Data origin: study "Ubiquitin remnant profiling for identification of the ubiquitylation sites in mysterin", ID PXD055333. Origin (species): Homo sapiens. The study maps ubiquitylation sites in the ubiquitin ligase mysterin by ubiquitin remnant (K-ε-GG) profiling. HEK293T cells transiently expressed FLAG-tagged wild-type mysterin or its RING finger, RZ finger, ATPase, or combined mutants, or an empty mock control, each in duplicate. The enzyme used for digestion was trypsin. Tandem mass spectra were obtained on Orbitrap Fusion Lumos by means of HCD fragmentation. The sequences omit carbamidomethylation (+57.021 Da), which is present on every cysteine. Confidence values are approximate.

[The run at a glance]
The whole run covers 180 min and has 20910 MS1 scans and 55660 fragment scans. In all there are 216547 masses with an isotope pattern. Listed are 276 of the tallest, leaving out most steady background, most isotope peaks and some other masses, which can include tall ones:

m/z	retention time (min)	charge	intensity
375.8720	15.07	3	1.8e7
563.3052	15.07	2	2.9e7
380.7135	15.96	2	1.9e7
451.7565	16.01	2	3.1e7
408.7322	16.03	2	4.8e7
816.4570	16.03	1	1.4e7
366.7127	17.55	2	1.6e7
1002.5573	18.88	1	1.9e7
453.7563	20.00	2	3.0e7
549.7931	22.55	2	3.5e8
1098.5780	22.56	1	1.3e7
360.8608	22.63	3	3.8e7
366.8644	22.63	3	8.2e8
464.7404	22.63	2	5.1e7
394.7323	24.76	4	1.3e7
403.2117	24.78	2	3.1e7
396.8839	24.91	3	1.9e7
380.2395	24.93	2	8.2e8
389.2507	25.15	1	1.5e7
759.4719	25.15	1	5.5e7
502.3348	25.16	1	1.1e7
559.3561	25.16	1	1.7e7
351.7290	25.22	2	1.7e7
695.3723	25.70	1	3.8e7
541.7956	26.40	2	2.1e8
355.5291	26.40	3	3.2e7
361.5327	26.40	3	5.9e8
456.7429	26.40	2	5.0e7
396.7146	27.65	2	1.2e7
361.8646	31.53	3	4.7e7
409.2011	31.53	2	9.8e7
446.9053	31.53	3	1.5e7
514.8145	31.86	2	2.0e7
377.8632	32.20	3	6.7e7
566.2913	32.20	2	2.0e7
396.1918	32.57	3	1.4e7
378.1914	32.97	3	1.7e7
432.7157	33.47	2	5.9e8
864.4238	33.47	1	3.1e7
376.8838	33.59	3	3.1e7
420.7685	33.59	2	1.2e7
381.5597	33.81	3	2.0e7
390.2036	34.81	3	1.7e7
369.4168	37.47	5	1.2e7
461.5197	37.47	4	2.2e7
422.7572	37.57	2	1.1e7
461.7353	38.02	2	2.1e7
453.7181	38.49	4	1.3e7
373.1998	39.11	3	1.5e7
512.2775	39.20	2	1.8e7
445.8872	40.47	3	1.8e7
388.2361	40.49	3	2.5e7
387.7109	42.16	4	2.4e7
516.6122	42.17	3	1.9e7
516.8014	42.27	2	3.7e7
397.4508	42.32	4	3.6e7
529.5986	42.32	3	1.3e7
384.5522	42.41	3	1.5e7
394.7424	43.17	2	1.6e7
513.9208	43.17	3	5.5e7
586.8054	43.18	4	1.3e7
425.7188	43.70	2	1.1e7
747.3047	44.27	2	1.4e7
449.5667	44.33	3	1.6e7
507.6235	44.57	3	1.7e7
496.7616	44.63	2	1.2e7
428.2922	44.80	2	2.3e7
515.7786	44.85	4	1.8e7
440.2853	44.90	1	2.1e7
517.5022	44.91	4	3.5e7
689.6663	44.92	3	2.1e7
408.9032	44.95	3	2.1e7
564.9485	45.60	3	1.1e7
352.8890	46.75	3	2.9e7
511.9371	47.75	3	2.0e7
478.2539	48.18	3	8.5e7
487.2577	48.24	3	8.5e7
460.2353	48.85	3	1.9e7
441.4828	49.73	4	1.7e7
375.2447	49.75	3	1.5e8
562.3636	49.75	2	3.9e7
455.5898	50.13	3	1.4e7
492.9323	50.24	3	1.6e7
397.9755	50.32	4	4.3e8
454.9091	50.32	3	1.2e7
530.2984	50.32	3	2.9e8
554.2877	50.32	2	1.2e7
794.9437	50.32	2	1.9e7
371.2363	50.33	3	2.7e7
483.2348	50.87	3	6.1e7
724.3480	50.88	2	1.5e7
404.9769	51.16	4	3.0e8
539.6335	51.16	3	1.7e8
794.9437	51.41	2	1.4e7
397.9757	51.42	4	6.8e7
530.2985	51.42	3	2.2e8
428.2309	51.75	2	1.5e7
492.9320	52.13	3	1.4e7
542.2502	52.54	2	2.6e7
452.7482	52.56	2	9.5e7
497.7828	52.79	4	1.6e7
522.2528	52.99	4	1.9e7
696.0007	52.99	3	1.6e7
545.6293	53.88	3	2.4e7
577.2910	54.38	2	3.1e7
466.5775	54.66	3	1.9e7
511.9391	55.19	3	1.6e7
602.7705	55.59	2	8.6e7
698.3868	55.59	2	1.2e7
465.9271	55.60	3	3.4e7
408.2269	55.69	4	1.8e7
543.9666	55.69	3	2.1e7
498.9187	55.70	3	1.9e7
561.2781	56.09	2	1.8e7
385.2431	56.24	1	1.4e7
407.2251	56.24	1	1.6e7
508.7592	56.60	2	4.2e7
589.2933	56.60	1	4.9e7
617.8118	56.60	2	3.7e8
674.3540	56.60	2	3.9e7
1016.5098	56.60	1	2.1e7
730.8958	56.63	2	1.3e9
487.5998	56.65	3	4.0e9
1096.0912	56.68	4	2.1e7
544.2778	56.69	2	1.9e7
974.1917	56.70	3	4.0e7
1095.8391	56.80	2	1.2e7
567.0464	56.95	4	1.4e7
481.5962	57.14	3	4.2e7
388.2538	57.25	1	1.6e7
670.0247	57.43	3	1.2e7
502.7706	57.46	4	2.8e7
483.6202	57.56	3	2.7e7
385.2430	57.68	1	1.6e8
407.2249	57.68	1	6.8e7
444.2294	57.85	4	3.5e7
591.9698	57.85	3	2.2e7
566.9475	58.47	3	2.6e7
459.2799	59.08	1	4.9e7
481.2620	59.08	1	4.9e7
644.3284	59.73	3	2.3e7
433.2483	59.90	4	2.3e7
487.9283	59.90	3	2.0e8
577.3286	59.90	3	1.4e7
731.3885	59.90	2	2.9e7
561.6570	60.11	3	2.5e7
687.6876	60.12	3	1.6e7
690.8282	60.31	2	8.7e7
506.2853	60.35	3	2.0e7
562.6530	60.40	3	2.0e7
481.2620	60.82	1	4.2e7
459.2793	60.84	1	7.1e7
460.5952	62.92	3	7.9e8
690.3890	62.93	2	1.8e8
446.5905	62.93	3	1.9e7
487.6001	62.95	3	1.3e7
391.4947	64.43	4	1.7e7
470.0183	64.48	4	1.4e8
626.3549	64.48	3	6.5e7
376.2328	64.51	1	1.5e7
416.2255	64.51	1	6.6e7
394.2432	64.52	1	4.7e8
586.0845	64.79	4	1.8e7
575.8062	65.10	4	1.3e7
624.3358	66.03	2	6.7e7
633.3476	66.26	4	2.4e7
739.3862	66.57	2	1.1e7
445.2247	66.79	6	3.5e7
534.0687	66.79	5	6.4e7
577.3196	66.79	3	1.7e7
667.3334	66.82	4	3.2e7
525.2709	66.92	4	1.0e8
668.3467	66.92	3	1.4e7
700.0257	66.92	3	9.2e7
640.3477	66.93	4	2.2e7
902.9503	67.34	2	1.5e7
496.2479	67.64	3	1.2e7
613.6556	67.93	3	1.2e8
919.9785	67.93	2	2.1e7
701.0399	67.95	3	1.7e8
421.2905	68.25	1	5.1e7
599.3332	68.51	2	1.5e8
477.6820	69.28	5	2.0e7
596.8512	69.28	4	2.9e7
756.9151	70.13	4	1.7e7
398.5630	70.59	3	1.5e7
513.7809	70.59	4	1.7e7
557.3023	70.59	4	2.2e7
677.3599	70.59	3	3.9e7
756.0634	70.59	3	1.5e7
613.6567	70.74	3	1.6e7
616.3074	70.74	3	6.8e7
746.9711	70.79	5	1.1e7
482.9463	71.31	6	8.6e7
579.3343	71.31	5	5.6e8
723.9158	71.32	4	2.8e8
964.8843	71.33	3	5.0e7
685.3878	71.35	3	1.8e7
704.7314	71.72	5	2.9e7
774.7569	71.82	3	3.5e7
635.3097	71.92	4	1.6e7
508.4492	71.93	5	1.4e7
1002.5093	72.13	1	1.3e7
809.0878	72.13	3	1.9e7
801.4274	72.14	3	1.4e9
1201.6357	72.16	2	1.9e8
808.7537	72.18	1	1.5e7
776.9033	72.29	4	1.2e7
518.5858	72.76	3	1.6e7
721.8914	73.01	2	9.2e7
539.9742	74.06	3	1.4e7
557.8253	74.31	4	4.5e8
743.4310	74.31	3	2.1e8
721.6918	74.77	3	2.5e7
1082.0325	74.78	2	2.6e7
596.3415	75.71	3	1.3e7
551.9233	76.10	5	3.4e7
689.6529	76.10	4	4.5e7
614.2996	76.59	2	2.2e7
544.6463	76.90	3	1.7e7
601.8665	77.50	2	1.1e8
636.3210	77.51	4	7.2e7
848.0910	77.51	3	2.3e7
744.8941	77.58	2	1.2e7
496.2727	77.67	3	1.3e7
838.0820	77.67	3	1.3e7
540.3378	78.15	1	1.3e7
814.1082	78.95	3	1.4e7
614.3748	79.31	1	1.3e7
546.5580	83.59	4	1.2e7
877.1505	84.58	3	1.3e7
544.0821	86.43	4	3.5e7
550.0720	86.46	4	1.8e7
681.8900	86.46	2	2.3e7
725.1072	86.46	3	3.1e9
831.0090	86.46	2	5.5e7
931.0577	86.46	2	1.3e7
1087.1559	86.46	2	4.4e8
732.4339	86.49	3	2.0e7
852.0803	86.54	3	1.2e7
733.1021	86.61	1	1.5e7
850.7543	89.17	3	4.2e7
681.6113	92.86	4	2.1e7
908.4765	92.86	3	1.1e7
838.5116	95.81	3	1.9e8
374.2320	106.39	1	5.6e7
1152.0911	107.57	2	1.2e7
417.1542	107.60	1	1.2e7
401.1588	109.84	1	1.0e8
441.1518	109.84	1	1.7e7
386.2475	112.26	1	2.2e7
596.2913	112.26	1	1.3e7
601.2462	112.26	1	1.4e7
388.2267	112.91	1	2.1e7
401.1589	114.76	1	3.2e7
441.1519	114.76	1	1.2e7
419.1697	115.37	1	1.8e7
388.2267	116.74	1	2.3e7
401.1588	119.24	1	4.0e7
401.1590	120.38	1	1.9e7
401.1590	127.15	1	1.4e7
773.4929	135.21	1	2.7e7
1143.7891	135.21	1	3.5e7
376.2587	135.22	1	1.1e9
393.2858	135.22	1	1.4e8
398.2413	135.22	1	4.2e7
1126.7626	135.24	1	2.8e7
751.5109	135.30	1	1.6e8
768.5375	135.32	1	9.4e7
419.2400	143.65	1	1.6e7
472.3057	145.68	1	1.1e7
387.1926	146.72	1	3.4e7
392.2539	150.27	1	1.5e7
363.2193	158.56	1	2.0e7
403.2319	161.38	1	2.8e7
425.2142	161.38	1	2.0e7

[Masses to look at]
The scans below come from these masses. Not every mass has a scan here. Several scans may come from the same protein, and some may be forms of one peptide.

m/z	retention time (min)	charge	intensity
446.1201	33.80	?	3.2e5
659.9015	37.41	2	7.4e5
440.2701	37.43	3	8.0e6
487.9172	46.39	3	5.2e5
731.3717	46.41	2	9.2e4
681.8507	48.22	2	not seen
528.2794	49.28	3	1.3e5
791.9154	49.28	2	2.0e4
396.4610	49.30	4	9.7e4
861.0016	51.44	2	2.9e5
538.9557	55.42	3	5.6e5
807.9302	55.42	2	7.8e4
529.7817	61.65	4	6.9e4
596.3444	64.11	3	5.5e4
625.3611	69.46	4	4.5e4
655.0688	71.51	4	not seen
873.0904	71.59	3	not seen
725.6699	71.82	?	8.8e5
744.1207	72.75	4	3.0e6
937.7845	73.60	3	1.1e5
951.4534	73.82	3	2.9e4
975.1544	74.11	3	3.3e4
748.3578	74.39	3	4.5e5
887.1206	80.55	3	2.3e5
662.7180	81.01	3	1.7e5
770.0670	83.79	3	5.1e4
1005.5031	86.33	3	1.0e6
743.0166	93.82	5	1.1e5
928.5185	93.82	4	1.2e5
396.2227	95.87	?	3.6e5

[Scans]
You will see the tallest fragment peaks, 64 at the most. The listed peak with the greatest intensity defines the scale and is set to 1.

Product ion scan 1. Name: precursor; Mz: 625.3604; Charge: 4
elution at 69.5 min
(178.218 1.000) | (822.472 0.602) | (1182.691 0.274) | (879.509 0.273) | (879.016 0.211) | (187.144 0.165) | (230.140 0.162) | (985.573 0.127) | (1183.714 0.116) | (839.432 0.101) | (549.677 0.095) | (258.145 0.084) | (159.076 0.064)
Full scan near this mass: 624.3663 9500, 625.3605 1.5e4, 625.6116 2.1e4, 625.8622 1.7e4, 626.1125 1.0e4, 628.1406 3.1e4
Assignments: [(1182.691, "y8"), (822.472, "y12^2"), (879.016, "y13^2 +L"), (985.573, "y16^2 +GGV"), (258.145, "b3 +GVT"), (879.509, "y13^2 M+1")]
Plausible peptides: {"GVTIASGGVLPNIHPELLAK(gg)K(gg)R": "doubtful, 35%"}

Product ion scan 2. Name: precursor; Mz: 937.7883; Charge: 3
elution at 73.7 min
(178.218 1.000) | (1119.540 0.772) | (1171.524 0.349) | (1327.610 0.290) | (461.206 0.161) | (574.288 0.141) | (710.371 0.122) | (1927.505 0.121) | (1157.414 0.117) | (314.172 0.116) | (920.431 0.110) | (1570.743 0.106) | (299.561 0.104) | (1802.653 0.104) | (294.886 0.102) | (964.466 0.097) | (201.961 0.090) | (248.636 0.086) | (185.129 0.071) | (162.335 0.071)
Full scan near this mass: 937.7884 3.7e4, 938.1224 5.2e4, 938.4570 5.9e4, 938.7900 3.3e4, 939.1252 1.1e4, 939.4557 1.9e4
Assignments: [(710.371, "y6"), (1171.524, "y10"), (1327.610, "y12 +GV"), (1119.540, "y21^2"), (185.129, "b2 +IA"), (314.172, "b3 +E"), (574.288, "b5 +LM(ox)"), (461.206, "internal AELM(ox)")]
Plausible peptides: {"IAELM(ox)PGASGAEVK(gg)GVCTEAGMYALR": "tentative, 60%"}

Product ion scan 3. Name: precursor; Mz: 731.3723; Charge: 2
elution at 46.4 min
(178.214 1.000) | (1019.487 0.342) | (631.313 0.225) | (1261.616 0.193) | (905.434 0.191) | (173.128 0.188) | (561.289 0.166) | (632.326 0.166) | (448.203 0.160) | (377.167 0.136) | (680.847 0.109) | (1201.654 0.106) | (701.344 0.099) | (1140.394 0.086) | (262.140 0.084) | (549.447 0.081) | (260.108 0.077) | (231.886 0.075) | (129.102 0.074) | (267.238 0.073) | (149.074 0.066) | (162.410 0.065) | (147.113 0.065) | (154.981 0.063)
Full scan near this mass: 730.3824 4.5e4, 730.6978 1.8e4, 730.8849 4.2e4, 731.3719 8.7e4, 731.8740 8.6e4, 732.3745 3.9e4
Assignments: [(147.113, "y1 +K"), (262.140, "y2 +D"), (377.167, "y3 +D"), (448.203, "y4 +A"), (561.289, "y5 +L"), (632.326, "y6 +A"), (905.434, "y8 +CL"), (1019.487, "y9 +N"), (1261.616, "y10 +K(gg)"), (631.313, "y10^2"), (680.847, "y11^2 +V"), (129.102, "y1-H2O"), (173.128, "a2")]
Plausible peptides: {"TVK(gg)NCLALADDK": "confident, 99%"}

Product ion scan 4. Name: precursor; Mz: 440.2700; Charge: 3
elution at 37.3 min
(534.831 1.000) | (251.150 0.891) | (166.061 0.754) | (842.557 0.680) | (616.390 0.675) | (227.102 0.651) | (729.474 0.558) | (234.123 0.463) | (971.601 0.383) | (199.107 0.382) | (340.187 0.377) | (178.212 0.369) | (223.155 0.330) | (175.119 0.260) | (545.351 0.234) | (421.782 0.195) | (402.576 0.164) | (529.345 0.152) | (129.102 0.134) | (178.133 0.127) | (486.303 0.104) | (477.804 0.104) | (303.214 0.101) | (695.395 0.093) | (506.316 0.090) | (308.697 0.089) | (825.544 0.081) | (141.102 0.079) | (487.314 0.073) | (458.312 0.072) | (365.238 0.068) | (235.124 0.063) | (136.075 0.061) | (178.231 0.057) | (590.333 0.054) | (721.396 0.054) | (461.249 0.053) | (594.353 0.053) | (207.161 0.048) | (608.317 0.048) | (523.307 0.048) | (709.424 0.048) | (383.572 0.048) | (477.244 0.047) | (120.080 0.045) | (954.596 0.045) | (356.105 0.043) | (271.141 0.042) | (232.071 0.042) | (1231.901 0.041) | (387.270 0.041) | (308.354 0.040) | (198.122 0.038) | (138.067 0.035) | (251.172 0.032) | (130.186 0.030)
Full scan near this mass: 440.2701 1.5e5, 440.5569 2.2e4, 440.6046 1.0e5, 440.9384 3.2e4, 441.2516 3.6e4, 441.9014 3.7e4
Assignments: [(175.119, "y1 +R"), (303.214, "y2 +K"), (545.351, "y3 +K(gg)"), (616.390, "y4 +A"), (308.697, "y4^2"), (729.474, "y5 +L"), (365.238, "y5^2"), (842.557, "y6 +L"), (421.782, "y6^2"), (971.601, "y7 +E"), (486.303, "y7^2"), (534.831, "y8^2 +P"), (402.576, "y9^3 +H"), (251.150, "b2 +IH"), (477.244, "b4 +PE"), (590.333, "b5 +L"), (594.353, "y9-H2O^2"), (223.155, "a2"), (199.107, "internal PE-CO"), (227.102, "internal PE"), (340.187, "internal PEL")]
Plausible peptides: {"IHPELLAK(gg)KR": "fairly confident, 95%"}

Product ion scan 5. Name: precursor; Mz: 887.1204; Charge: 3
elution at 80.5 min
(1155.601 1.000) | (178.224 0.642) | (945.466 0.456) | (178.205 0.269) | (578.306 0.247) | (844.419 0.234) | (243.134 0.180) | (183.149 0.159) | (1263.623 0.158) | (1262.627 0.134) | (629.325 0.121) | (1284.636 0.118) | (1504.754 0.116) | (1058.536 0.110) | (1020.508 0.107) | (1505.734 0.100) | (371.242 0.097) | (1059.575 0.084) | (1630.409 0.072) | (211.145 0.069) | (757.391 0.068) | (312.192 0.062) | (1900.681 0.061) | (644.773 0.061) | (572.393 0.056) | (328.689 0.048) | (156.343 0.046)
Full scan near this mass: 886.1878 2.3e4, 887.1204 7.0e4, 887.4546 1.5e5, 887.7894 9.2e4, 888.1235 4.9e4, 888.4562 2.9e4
Assignments: [(371.242, "y3 +PVR"), (629.325, "y5 +EE"), (757.391, "y6 +Q"), (844.419, "y7 +S"), (945.466, "y8 +T"), (1058.536, "y9 +I"), (1155.601, "y10 +P"), (578.306, "y10^2"), (1284.636, "y11 +E"), (243.134, "b2 +LE"), (1262.627, "b10"), (1504.754, "b12 +LE"), (183.149, "internal PI-CO"), (211.145, "internal PI"), (312.192, "internal PIT"), (1263.623, "b10 M+1")]
Plausible peptides: {"LEIK(gg)YIDSADLEPITSQEEPVR": "fairly confident, 90%"}

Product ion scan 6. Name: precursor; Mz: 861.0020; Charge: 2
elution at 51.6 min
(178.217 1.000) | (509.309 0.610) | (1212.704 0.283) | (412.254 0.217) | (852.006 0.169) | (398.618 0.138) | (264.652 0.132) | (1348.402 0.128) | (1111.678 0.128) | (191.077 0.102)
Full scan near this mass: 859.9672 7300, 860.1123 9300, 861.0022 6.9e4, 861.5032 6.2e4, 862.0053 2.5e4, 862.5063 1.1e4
Assignments: [(412.254, "y4"), (509.309, "y5 +P"), (1212.704, "b11"), (852.006, "p-H2O^2")]
Plausible peptides: {"GSKGK(gg)LEAIITPPPAK": "doubtful, 35%", "GSK(gg)GKLEAIITPPPAK": "doubtful, 25%"}
These differ only in where the modification sits.

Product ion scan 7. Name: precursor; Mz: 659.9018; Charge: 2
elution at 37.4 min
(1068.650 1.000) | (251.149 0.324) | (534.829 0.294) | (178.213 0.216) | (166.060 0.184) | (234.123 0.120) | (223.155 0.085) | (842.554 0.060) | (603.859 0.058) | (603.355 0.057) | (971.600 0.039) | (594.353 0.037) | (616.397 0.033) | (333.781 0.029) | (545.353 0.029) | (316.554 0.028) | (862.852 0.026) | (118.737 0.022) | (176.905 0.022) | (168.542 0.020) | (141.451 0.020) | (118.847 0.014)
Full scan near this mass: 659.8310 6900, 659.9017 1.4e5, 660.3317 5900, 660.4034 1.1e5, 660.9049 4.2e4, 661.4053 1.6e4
The same neutral mass as scan 4, in a different charge state and at about the same time. A modification may sit on another residue here, which would move the fragments between the two sites. Shared peaks include that scan's b2, y3, y4, y6, y7 and y8^2.
Assignments: [(545.353, "y3 +KK(gg)R"), (616.397, "y4 +A"), (842.554, "y6 +LL"), (971.600, "y7 +E"), (1068.650, "y8 +P"), (534.829, "y8^2"), (603.355, "y9^2 +H"), (251.149, "b2 +IH"), (594.353, "y9-H2O^2"), (223.155, "a2"), (603.859, "y9^2 M+1")]
Plausible peptides: {"IHPELLAKK(gg)R": "tentative, 55%", "IHPELLAK(gg)KR": "tentative, 45%"}
These differ only in where the modification sits.

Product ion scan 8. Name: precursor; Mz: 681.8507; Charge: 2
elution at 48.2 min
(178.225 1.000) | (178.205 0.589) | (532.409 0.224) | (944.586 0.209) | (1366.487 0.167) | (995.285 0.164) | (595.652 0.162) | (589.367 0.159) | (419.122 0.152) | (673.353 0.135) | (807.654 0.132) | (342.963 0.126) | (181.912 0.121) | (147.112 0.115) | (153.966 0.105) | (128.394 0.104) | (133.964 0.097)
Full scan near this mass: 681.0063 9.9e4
Assignments: [(147.112, "y1 +K"), (589.367, "y4 +K(gg)TV"), (944.586, "y7 +LLE"), (419.122, "b3 +CEE")]
Plausible peptides: {"CEELLEK(gg)TVK": "fairly confident, 90%"}

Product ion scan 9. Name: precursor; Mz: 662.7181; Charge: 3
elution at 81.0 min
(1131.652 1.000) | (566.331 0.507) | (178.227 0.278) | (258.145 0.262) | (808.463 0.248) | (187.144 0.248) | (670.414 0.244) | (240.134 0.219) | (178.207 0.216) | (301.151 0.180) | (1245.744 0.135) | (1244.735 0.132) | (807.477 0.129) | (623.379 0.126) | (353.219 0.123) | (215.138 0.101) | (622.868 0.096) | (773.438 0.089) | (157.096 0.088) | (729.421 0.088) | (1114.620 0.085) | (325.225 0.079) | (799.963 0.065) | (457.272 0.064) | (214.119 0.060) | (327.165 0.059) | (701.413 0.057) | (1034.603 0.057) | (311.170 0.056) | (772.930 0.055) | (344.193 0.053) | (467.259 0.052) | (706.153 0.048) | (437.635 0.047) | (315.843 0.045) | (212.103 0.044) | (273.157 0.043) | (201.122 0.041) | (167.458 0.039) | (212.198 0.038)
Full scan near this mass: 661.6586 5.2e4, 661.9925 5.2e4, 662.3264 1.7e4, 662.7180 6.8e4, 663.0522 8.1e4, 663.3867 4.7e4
Assignments: [(670.414, "y6"), (807.477, "y7 +H"), (1034.603, "y9 +NI"), (1131.652, "y10 +P"), (566.331, "y10^2"), (1244.735, "y11 +L"), (622.868, "y11^2"), (729.421, "y14^2 +GGV"), (772.930, "y15^2 +S"), (808.463, "y16^2 +A"), (157.096, "b2 +GV"), (258.145, "b3 +T"), (201.122, "y2-NH3"), (1114.620, "y10-NH3"), (799.963, "y16-NH3^2"), (240.134, "b3-H2O"), (353.219, "b4-H2O"), (187.144, "internal TI-CO"), (212.103, "internal PN"), (214.119, "internal GGV"), (215.138, "internal TI"), (301.151, "internal SGGV"), (773.438, "y15^2 M+1"), (1245.744, "y11 M+1")]
Plausible peptides: {"GVTIASGGVLPNIHPELLAK": "confident, 99%"}

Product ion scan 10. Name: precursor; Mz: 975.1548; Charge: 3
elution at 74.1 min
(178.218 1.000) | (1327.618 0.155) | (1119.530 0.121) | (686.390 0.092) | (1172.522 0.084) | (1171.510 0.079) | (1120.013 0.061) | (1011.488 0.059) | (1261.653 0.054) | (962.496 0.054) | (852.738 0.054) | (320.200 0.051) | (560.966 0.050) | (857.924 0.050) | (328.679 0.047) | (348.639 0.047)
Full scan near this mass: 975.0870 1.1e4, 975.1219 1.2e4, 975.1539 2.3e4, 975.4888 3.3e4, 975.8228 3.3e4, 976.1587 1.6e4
Assignments: [(1011.488, "y9"), (1171.510, "y10 +C"), (1327.618, "y12 +GV"), (1119.530, "y21^2"), (686.390, "b6"), (1172.522, "y10 M+1")]
Plausible peptides: {"KIAELMPGASGAEVK(gg)GVCTEAGMYALR": "tentative, 60%"}

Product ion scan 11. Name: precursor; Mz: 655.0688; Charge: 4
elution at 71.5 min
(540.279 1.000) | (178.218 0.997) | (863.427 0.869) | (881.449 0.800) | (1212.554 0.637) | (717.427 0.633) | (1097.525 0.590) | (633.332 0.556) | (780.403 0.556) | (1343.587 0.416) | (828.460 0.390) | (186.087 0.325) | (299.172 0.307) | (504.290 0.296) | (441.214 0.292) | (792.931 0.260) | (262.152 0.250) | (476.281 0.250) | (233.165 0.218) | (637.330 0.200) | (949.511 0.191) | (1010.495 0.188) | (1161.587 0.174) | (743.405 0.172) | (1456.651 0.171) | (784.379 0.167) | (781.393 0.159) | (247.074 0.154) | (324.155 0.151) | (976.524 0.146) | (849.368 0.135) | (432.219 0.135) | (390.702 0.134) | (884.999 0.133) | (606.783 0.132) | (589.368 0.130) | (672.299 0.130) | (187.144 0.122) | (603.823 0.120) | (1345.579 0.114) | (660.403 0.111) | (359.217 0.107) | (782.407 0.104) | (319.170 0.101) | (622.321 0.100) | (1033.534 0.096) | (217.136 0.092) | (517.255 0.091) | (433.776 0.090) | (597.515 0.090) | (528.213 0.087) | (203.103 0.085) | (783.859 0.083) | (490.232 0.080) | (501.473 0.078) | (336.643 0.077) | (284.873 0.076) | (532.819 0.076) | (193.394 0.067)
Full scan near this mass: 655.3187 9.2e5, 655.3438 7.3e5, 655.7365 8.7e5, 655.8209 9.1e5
Assignments: [(262.152, "y2 +SR"), (504.290, "y3 +K(gg)"), (633.332, "y4 +E"), (780.403, "y5 +F"), (390.702, "y5^2"), (881.449, "y6 +T"), (1010.495, "y7 +E"), (1097.525, "y8 +S"), (1212.554, "y9 +D"), (606.783, "y9^2"), (1343.587, "y10 +M"), (672.299, "y10^2"), (203.103, "b2 +TT"), (441.214, "b4 +TH"), (540.279, "b5 +V"), (637.330, "b6 +P"), (319.170, "b6^2"), (863.427, "b8 +PE"), (432.219, "b8^2"), (1033.534, "b10 +LG"), (1161.587, "b11 +Q"), (783.859, "y12-H2O^2"), (186.087, "internal GQ"), (247.074, "internal MD"), (299.172, "internal LGQ"), (324.155, "internal PPE"), (622.321, "internal PPELGQ")]
Plausible peptides: {"TTTHVPPELGQIMDSETFEK(gg)SR": "confident, 99%"}

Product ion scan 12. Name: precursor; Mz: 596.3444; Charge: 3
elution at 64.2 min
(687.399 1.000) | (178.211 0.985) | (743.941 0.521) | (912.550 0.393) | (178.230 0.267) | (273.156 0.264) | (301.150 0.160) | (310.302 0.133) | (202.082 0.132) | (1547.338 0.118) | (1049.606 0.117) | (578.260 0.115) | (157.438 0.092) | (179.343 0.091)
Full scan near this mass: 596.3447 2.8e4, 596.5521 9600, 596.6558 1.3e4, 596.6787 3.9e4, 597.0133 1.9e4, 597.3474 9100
Assignments: [(912.550, "y7"), (1049.606, "y8 +H"), (687.399, "y11^2 +PNI"), (743.941, "y12^2 +L"), (202.082, "b3 +SGG"), (301.150, "b4 +V"), (273.156, "a4")]
Plausible peptides: {"SGGVLPNIHPELLAK(gg)K": "fairly confident, 85%"}

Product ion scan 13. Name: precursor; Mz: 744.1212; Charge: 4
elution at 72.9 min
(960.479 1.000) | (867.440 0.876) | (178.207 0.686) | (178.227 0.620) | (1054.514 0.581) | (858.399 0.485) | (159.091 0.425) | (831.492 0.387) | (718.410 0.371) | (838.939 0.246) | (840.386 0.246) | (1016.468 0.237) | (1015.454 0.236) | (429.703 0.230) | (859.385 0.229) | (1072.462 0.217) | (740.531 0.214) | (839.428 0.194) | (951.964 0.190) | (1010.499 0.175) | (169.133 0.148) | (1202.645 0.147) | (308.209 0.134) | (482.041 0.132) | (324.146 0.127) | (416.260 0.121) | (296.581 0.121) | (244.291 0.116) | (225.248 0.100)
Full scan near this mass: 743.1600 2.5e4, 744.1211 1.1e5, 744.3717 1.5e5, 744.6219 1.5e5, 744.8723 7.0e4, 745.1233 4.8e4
Assignments: [(718.410, "y5"), (831.492, "y6 +L"), (1202.645, "y9 +EEL"), (838.939, "y13^2"), (867.440, "y14^2 +G"), (960.479, "y15^2 +W"), (858.399, "b7"), (429.703, "b7^2"), (1054.514, "b9 +PV"), (1015.454, "b17^2"), (951.964, "y15-NH3^2"), (840.386, "b7-H2O"), (159.091, "immonium W")]
Plausible peptides: {"FVIHCNSPVWGADKCEELLEK(gg)TVK": "leaning, 80%", "FVIHCNSPVWGADKCEELLEKTVK(gg)": "doubtful, 5%"}
These differ only in where the modification sits.

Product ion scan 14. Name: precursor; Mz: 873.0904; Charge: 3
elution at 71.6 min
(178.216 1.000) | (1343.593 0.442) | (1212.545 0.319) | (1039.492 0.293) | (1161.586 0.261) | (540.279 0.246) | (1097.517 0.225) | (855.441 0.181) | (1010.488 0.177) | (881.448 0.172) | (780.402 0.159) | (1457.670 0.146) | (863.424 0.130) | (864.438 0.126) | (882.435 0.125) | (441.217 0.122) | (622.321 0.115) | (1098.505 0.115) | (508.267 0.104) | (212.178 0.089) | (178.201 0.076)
Same neutral mass as scan 11, in a different charge state and at about the same time. The peaks in common include that scan's b8, b11, y5, y6, y7, y8, y9 and y10.
Assignments: [(780.402, "y5"), (881.448, "y6 +T"), (1010.488, "y7 +E"), (1097.517, "y8 +S"), (1212.545, "y9 +D"), (1343.593, "y10 +M"), (1039.492, "y17^2"), (540.279, "b5"), (863.424, "b8 +PPE"), (1161.586, "b11 +LGQ"), (508.267, "b10-H2O^2"), (622.321, "internal PPELGQ")]
Plausible peptides: {"TTTHVPPELGQIMDSETFEK(gg)SR": "fairly confident, 90%"}

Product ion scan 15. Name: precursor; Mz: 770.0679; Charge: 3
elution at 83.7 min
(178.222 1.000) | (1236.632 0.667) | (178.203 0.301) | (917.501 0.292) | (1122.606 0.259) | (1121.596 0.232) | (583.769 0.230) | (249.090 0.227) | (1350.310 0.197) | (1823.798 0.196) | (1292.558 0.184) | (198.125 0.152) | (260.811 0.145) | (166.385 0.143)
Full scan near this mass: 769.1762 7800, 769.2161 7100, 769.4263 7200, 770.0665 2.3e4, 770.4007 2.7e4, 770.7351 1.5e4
Assignments: [(917.501, "y7"), (1121.596, "y9 +GF"), (1236.632, "y10 +D"), (249.090, "b2 +TM(ox)"), (1122.606, "y9 M+1")]
Plausible peptides: {"TM(ox)LELLNQLDGFEATK(gg)NIK": "tentative, 55%"}

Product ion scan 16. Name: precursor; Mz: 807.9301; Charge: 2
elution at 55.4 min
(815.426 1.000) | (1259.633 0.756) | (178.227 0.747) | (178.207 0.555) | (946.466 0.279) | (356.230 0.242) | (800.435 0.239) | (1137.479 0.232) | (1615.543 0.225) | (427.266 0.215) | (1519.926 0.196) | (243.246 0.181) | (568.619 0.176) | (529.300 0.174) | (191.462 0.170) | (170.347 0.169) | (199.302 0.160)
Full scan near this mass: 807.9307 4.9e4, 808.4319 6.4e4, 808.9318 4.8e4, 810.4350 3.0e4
Assignments: [(815.426, "y9"), (946.466, "y10 +M"), (1259.633, "y13 +AEL"), (356.230, "b2 +K(gg)I"), (427.266, "b3 +A"), (800.435, "b6 +ELM")]
Plausible peptides: {"K(gg)IAELMPGASGAEVK": "fairly confident, 90%"}

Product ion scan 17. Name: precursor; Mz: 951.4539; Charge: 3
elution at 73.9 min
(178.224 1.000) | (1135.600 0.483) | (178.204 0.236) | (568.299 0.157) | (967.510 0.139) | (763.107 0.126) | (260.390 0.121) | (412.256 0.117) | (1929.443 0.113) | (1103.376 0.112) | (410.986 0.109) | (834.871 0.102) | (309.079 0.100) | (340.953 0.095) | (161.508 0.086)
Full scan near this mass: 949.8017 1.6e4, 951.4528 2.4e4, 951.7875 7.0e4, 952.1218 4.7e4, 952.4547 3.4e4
Assignments: [(967.510, "y9"), (1135.600, "y11 +PA"), (568.299, "y11^2")]
Plausible peptides: {"(pyro)-QGEVSK(gg)AASADSTTEGTPADGFTVLSTK": "tentative, 60%"}

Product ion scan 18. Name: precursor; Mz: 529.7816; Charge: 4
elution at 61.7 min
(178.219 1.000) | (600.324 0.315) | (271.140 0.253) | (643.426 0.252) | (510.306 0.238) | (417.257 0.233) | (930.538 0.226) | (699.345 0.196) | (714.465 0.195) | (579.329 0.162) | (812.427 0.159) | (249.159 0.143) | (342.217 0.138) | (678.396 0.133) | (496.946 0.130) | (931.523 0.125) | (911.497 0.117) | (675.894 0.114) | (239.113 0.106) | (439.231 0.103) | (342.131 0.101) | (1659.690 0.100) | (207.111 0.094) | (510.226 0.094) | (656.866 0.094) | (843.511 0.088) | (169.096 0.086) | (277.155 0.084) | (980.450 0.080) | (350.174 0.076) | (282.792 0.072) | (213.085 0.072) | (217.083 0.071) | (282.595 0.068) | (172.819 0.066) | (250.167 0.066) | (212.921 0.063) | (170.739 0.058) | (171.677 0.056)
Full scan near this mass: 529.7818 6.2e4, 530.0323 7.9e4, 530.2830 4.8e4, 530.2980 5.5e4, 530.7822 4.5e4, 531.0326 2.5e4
Assignments: [(417.257, "y2 +K(gg)R"), (643.426, "y4 +LL"), (714.465, "y5 +A"), (843.511, "y6 +E"), (930.538, "y7 +S"), (342.217, "b2 +VK(gg)"), (510.306, "b4 +PA"), (342.131, "internal PDE")]
Plausible peptides: {"VK(gg)PAPDETSFSEALLK(gg)R": "tentative, 40%"}

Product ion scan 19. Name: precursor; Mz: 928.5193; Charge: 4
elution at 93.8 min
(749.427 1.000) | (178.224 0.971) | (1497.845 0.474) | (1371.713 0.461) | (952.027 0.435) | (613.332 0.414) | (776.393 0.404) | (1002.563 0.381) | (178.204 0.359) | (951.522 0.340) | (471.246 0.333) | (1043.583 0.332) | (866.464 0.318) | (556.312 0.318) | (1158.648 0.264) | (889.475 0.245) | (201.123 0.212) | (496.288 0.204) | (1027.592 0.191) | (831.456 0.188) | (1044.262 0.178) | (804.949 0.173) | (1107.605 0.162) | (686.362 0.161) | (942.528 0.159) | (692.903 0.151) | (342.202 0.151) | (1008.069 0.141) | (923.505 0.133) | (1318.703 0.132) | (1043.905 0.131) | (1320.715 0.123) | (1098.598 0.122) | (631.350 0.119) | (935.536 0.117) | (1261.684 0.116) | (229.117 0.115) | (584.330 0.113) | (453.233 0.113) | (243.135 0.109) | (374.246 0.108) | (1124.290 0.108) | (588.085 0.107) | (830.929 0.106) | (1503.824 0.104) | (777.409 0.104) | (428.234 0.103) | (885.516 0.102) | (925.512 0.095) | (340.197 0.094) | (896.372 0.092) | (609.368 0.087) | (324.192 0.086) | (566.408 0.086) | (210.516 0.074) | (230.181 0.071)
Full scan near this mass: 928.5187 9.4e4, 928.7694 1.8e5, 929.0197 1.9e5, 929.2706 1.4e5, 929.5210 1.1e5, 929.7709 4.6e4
Assignments: [(556.312, "y6"), (613.332, "y7 +G"), (776.393, "y8 +Y"), (889.475, "y9 +L"), (1002.563, "y10 +L"), (1158.648, "y12 +GV"), (1497.845, "y14 +PK(gg)"), (749.427, "y14^2"), (229.117, "b2 +EV"), (342.202, "b3 +I"), (471.246, "b4 +E"), (584.330, "b5 +L"), (692.903, "b12^2"), (866.464, "b15^2 +FEA"), (951.522, "b17^2 +LG"), (1008.069, "b18^2 +I"), (1043.583, "b19^2 +A"), (1107.605, "b20^2 +Q"), (804.949, "y15-NH3^2"), (925.512, "y18-NH3^2"), (324.192, "b3-H2O"), (453.233, "b4-H2O"), (1027.592, "b9-H2O"), (942.528, "b17-H2O^2"), (1098.598, "b20-H2O^2"), (201.123, "a2"), (243.135, "internal IE"), (340.197, "internal PK(gg)"), (496.288, "internal PK(gg)GV"), (952.027, "b17^2 M+1")]
Plausible peptides: {"EVIELPVKHPELFEALGIAQPK(gg)GVLLYGPPGTGK": "fairly confident, 90%"}

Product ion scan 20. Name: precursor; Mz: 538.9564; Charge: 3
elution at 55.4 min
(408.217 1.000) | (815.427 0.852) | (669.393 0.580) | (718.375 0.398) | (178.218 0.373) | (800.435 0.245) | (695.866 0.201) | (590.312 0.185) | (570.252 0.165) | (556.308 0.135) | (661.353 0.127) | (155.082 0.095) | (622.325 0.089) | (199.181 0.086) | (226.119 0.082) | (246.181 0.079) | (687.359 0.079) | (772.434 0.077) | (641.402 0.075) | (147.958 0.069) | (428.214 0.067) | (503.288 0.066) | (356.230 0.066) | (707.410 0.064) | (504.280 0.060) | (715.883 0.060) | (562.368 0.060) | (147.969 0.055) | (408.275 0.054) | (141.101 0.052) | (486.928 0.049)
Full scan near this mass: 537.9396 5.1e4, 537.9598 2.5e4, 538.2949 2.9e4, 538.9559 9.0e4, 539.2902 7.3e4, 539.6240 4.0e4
The same neutral mass as scan 16, in a different charge state and at about the same time. The peaks in common include scan 16's b2, b6 and y9.
Assignments: [(246.181, "y2 +VK"), (503.288, "y5 +GAE"), (590.312, "y6 +S"), (661.353, "y7 +A"), (718.375, "y8 +G"), (815.427, "y9 +P"), (408.217, "y9^2"), (356.230, "b2 +K(gg)I"), (556.308, "b4 +AE"), (669.393, "b5 +L"), (800.435, "b6 +M"), (641.402, "a5"), (155.082, "internal PG"), (226.119, "internal PGA")]
Plausible peptides: {"K(gg)IAELMPGASGAEVK": "confident, 99%"}

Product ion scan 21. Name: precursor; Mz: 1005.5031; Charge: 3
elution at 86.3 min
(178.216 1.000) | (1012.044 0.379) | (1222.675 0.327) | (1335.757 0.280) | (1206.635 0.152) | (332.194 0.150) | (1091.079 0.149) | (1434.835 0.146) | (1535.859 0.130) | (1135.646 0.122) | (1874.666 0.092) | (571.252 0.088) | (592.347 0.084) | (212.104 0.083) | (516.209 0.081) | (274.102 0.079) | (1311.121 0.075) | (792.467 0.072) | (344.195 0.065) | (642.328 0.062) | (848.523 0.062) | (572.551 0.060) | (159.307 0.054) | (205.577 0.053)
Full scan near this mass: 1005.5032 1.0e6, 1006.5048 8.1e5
Assignments: [(332.194, "y3 +GQK"), (592.347, "y5 +FL"), (792.467, "y7 +SL"), (1135.646, "y9 +TK(gg)"), (1222.675, "y10 +S"), (1335.757, "y11 +L"), (1434.835, "y12 +V"), (1535.859, "y13 +T"), (1012.044, "y18^2"), (1091.079, "y20^2 +GT"), (212.104, "b3-H2O"), (274.102, "internal SAD"), (344.195, "internal TK(gg)")]
Plausible peptides: {"AASADSTTEGTPADGFTVLSTK(gg)SLFLGQK": "fairly confident, 90%"}

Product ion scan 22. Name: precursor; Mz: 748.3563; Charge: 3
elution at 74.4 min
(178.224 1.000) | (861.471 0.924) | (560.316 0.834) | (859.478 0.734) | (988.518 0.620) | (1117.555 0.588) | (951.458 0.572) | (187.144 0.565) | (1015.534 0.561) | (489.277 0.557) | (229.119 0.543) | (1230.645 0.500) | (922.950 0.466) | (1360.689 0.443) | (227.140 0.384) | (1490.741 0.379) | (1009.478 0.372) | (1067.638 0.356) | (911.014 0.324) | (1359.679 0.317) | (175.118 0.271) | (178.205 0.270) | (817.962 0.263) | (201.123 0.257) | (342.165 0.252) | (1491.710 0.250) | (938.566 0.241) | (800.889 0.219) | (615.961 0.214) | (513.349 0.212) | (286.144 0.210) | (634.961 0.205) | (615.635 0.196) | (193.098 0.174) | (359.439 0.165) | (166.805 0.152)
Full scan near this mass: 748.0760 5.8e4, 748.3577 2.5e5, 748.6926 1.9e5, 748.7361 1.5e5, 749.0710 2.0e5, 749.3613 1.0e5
Assignments: [(175.118, "y1 +R"), (489.277, "y5"), (560.316, "y6 +A"), (859.478, "y8 +GK(gg)"), (988.518, "y9 +E"), (1117.555, "y10 +E"), (1230.645, "y11 +L"), (1359.679, "y12 +E"), (1490.741, "y13 +M"), (922.950, "y16^2 +PEQ"), (951.458, "y17^2 +G"), (227.140, "b2 +(ac)-AL"), (342.165, "b3 +D"), (800.889, "y14-H2O^2"), (201.123, "internal LD-CO"), (229.119, "internal LD"), (1360.689, "y12 M+1")]
Plausible peptides: {"(ac)-ALDGPEQMELEEGK(gg)AGSGLR": "confident, 99%"}

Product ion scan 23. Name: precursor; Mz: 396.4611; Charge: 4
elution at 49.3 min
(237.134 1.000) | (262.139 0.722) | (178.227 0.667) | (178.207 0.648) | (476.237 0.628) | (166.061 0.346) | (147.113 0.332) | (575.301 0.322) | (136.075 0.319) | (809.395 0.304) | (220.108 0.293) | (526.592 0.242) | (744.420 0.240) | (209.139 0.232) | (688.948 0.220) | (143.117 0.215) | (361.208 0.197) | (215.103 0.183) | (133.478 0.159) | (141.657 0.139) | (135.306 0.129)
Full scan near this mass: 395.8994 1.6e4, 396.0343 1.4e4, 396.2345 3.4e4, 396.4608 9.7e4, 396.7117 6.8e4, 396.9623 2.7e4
Assignments: [(147.113, "y1 +K"), (262.139, "y2 +D"), (361.208, "y3 +V"), (476.237, "y4 +D"), (575.301, "y5 +V"), (237.134, "b2 +VH"), (209.139, "a2"), (215.103, "internal VD")]
Plausible peptides: {"VHPEGK(gg)FVVDVDK": "confident, 99%"}

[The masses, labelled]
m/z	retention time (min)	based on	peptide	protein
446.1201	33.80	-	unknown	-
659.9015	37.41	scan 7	IHPELLAKK(gg)R (site uncertain)	MACROH2A1 (or a close relative)
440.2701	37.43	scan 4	IHPELLAK(gg)KR	MACROH2A1 (or a close relative)
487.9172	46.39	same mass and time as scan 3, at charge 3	TVK(gg)NCLALADDK	MACROH2A1
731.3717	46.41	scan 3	TVK(gg)NCLALADDK	MACROH2A1
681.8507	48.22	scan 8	CEELLEK(gg)TVK	MACROH2A1
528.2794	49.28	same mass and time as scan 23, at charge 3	VHPEGK(gg)FVVDVDK	PSMC5
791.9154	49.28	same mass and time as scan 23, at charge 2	VHPEGK(gg)FVVDVDK	PSMC5
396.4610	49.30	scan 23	VHPEGK(gg)FVVDVDK	PSMC5
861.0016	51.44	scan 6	GSKGK(gg)LEAIITPPPAK (only a guess)	MACROH2A1, if the peptide is right
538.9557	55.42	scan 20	K(gg)IAELMPGASGAEVK	PSMC5
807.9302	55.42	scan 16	K(gg)IAELMPGASGAEVK	PSMC5
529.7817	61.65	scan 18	VK(gg)PAPDETSFSEALLK(gg)R (only a guess)	ILF2, if the peptide is right
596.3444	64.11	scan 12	SGGVLPNIHPELLAK(gg)K	MACROH2A1
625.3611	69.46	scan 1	GVTIASGGVLPNIHPELLAK(gg)K(gg)R (only a guess)	MACROH2A1, if the peptide is right
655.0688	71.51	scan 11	TTTHVPPELGQIMDSETFEK(gg)SR	ZMPSTE24
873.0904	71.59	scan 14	TTTHVPPELGQIMDSETFEK(gg)SR	ZMPSTE24
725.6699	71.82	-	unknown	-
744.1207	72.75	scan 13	FVIHCNSPVWGADKCEELLEK(gg)TVK (site uncertain)	MACROH2A1
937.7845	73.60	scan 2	IAELM(ox)PGASGAEVK(gg)GVCTEAGMYALR (uncertain)	PSMC5, if the peptide is right
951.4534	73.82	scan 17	(pyro)-QGEVSK(gg)AASADSTTEGTPADGFTVLSTK (uncertain)	MACROH2A1, if the peptide is right
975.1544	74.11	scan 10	KIAELMPGASGAEVK(gg)GVCTEAGMYALR (uncertain)	PSMC5, if the peptide is right
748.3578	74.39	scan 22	(ac)-ALDGPEQMELEEGK(gg)AGSGLR	PSMC5
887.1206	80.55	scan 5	LEIK(gg)YIDSADLEPITSQEEPVR	CTPS1
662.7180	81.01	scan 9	GVTIASGGVLPNIHPELLAK	MACROH2A1
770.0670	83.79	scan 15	TM(ox)LELLNQLDGFEATK(gg)NIK (uncertain)	PSMC5, if the peptide is right
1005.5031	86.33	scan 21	AASADSTTEGTPADGFTVLSTK(gg)SLFLGQK	MACROH2A1
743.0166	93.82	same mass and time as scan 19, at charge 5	EVIELPVKHPELFEALGIAQPK(gg)GVLLYGPPGTGK	PSMC5
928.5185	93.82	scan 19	EVIELPVKHPELFEALGIAQPK(gg)GVLLYGPPGTGK	PSMC5
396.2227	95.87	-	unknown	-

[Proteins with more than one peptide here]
- Scans 3, 4, 7, 8, 9, 12, 13 and 21: 7 peptides of Core histone macro-H2A.1 (MACROH2A1, O75367). These scans cover residues 97-118, 168-196 and 269-301 of its 369 residues. 1 of the peptides could also come from a close relative. Scans 1, 6 and 17 may belong here too.
- Scans 16, 19, 20, 22 and 23: 4 peptides of 26S proteasome regulatory subunit 8 (PSMC5, P62195). These scans cover residues 2-21, 89-101, 163-196 and 346-360 of its 406 residues. Scans 2, 10 and 15 may belong here too.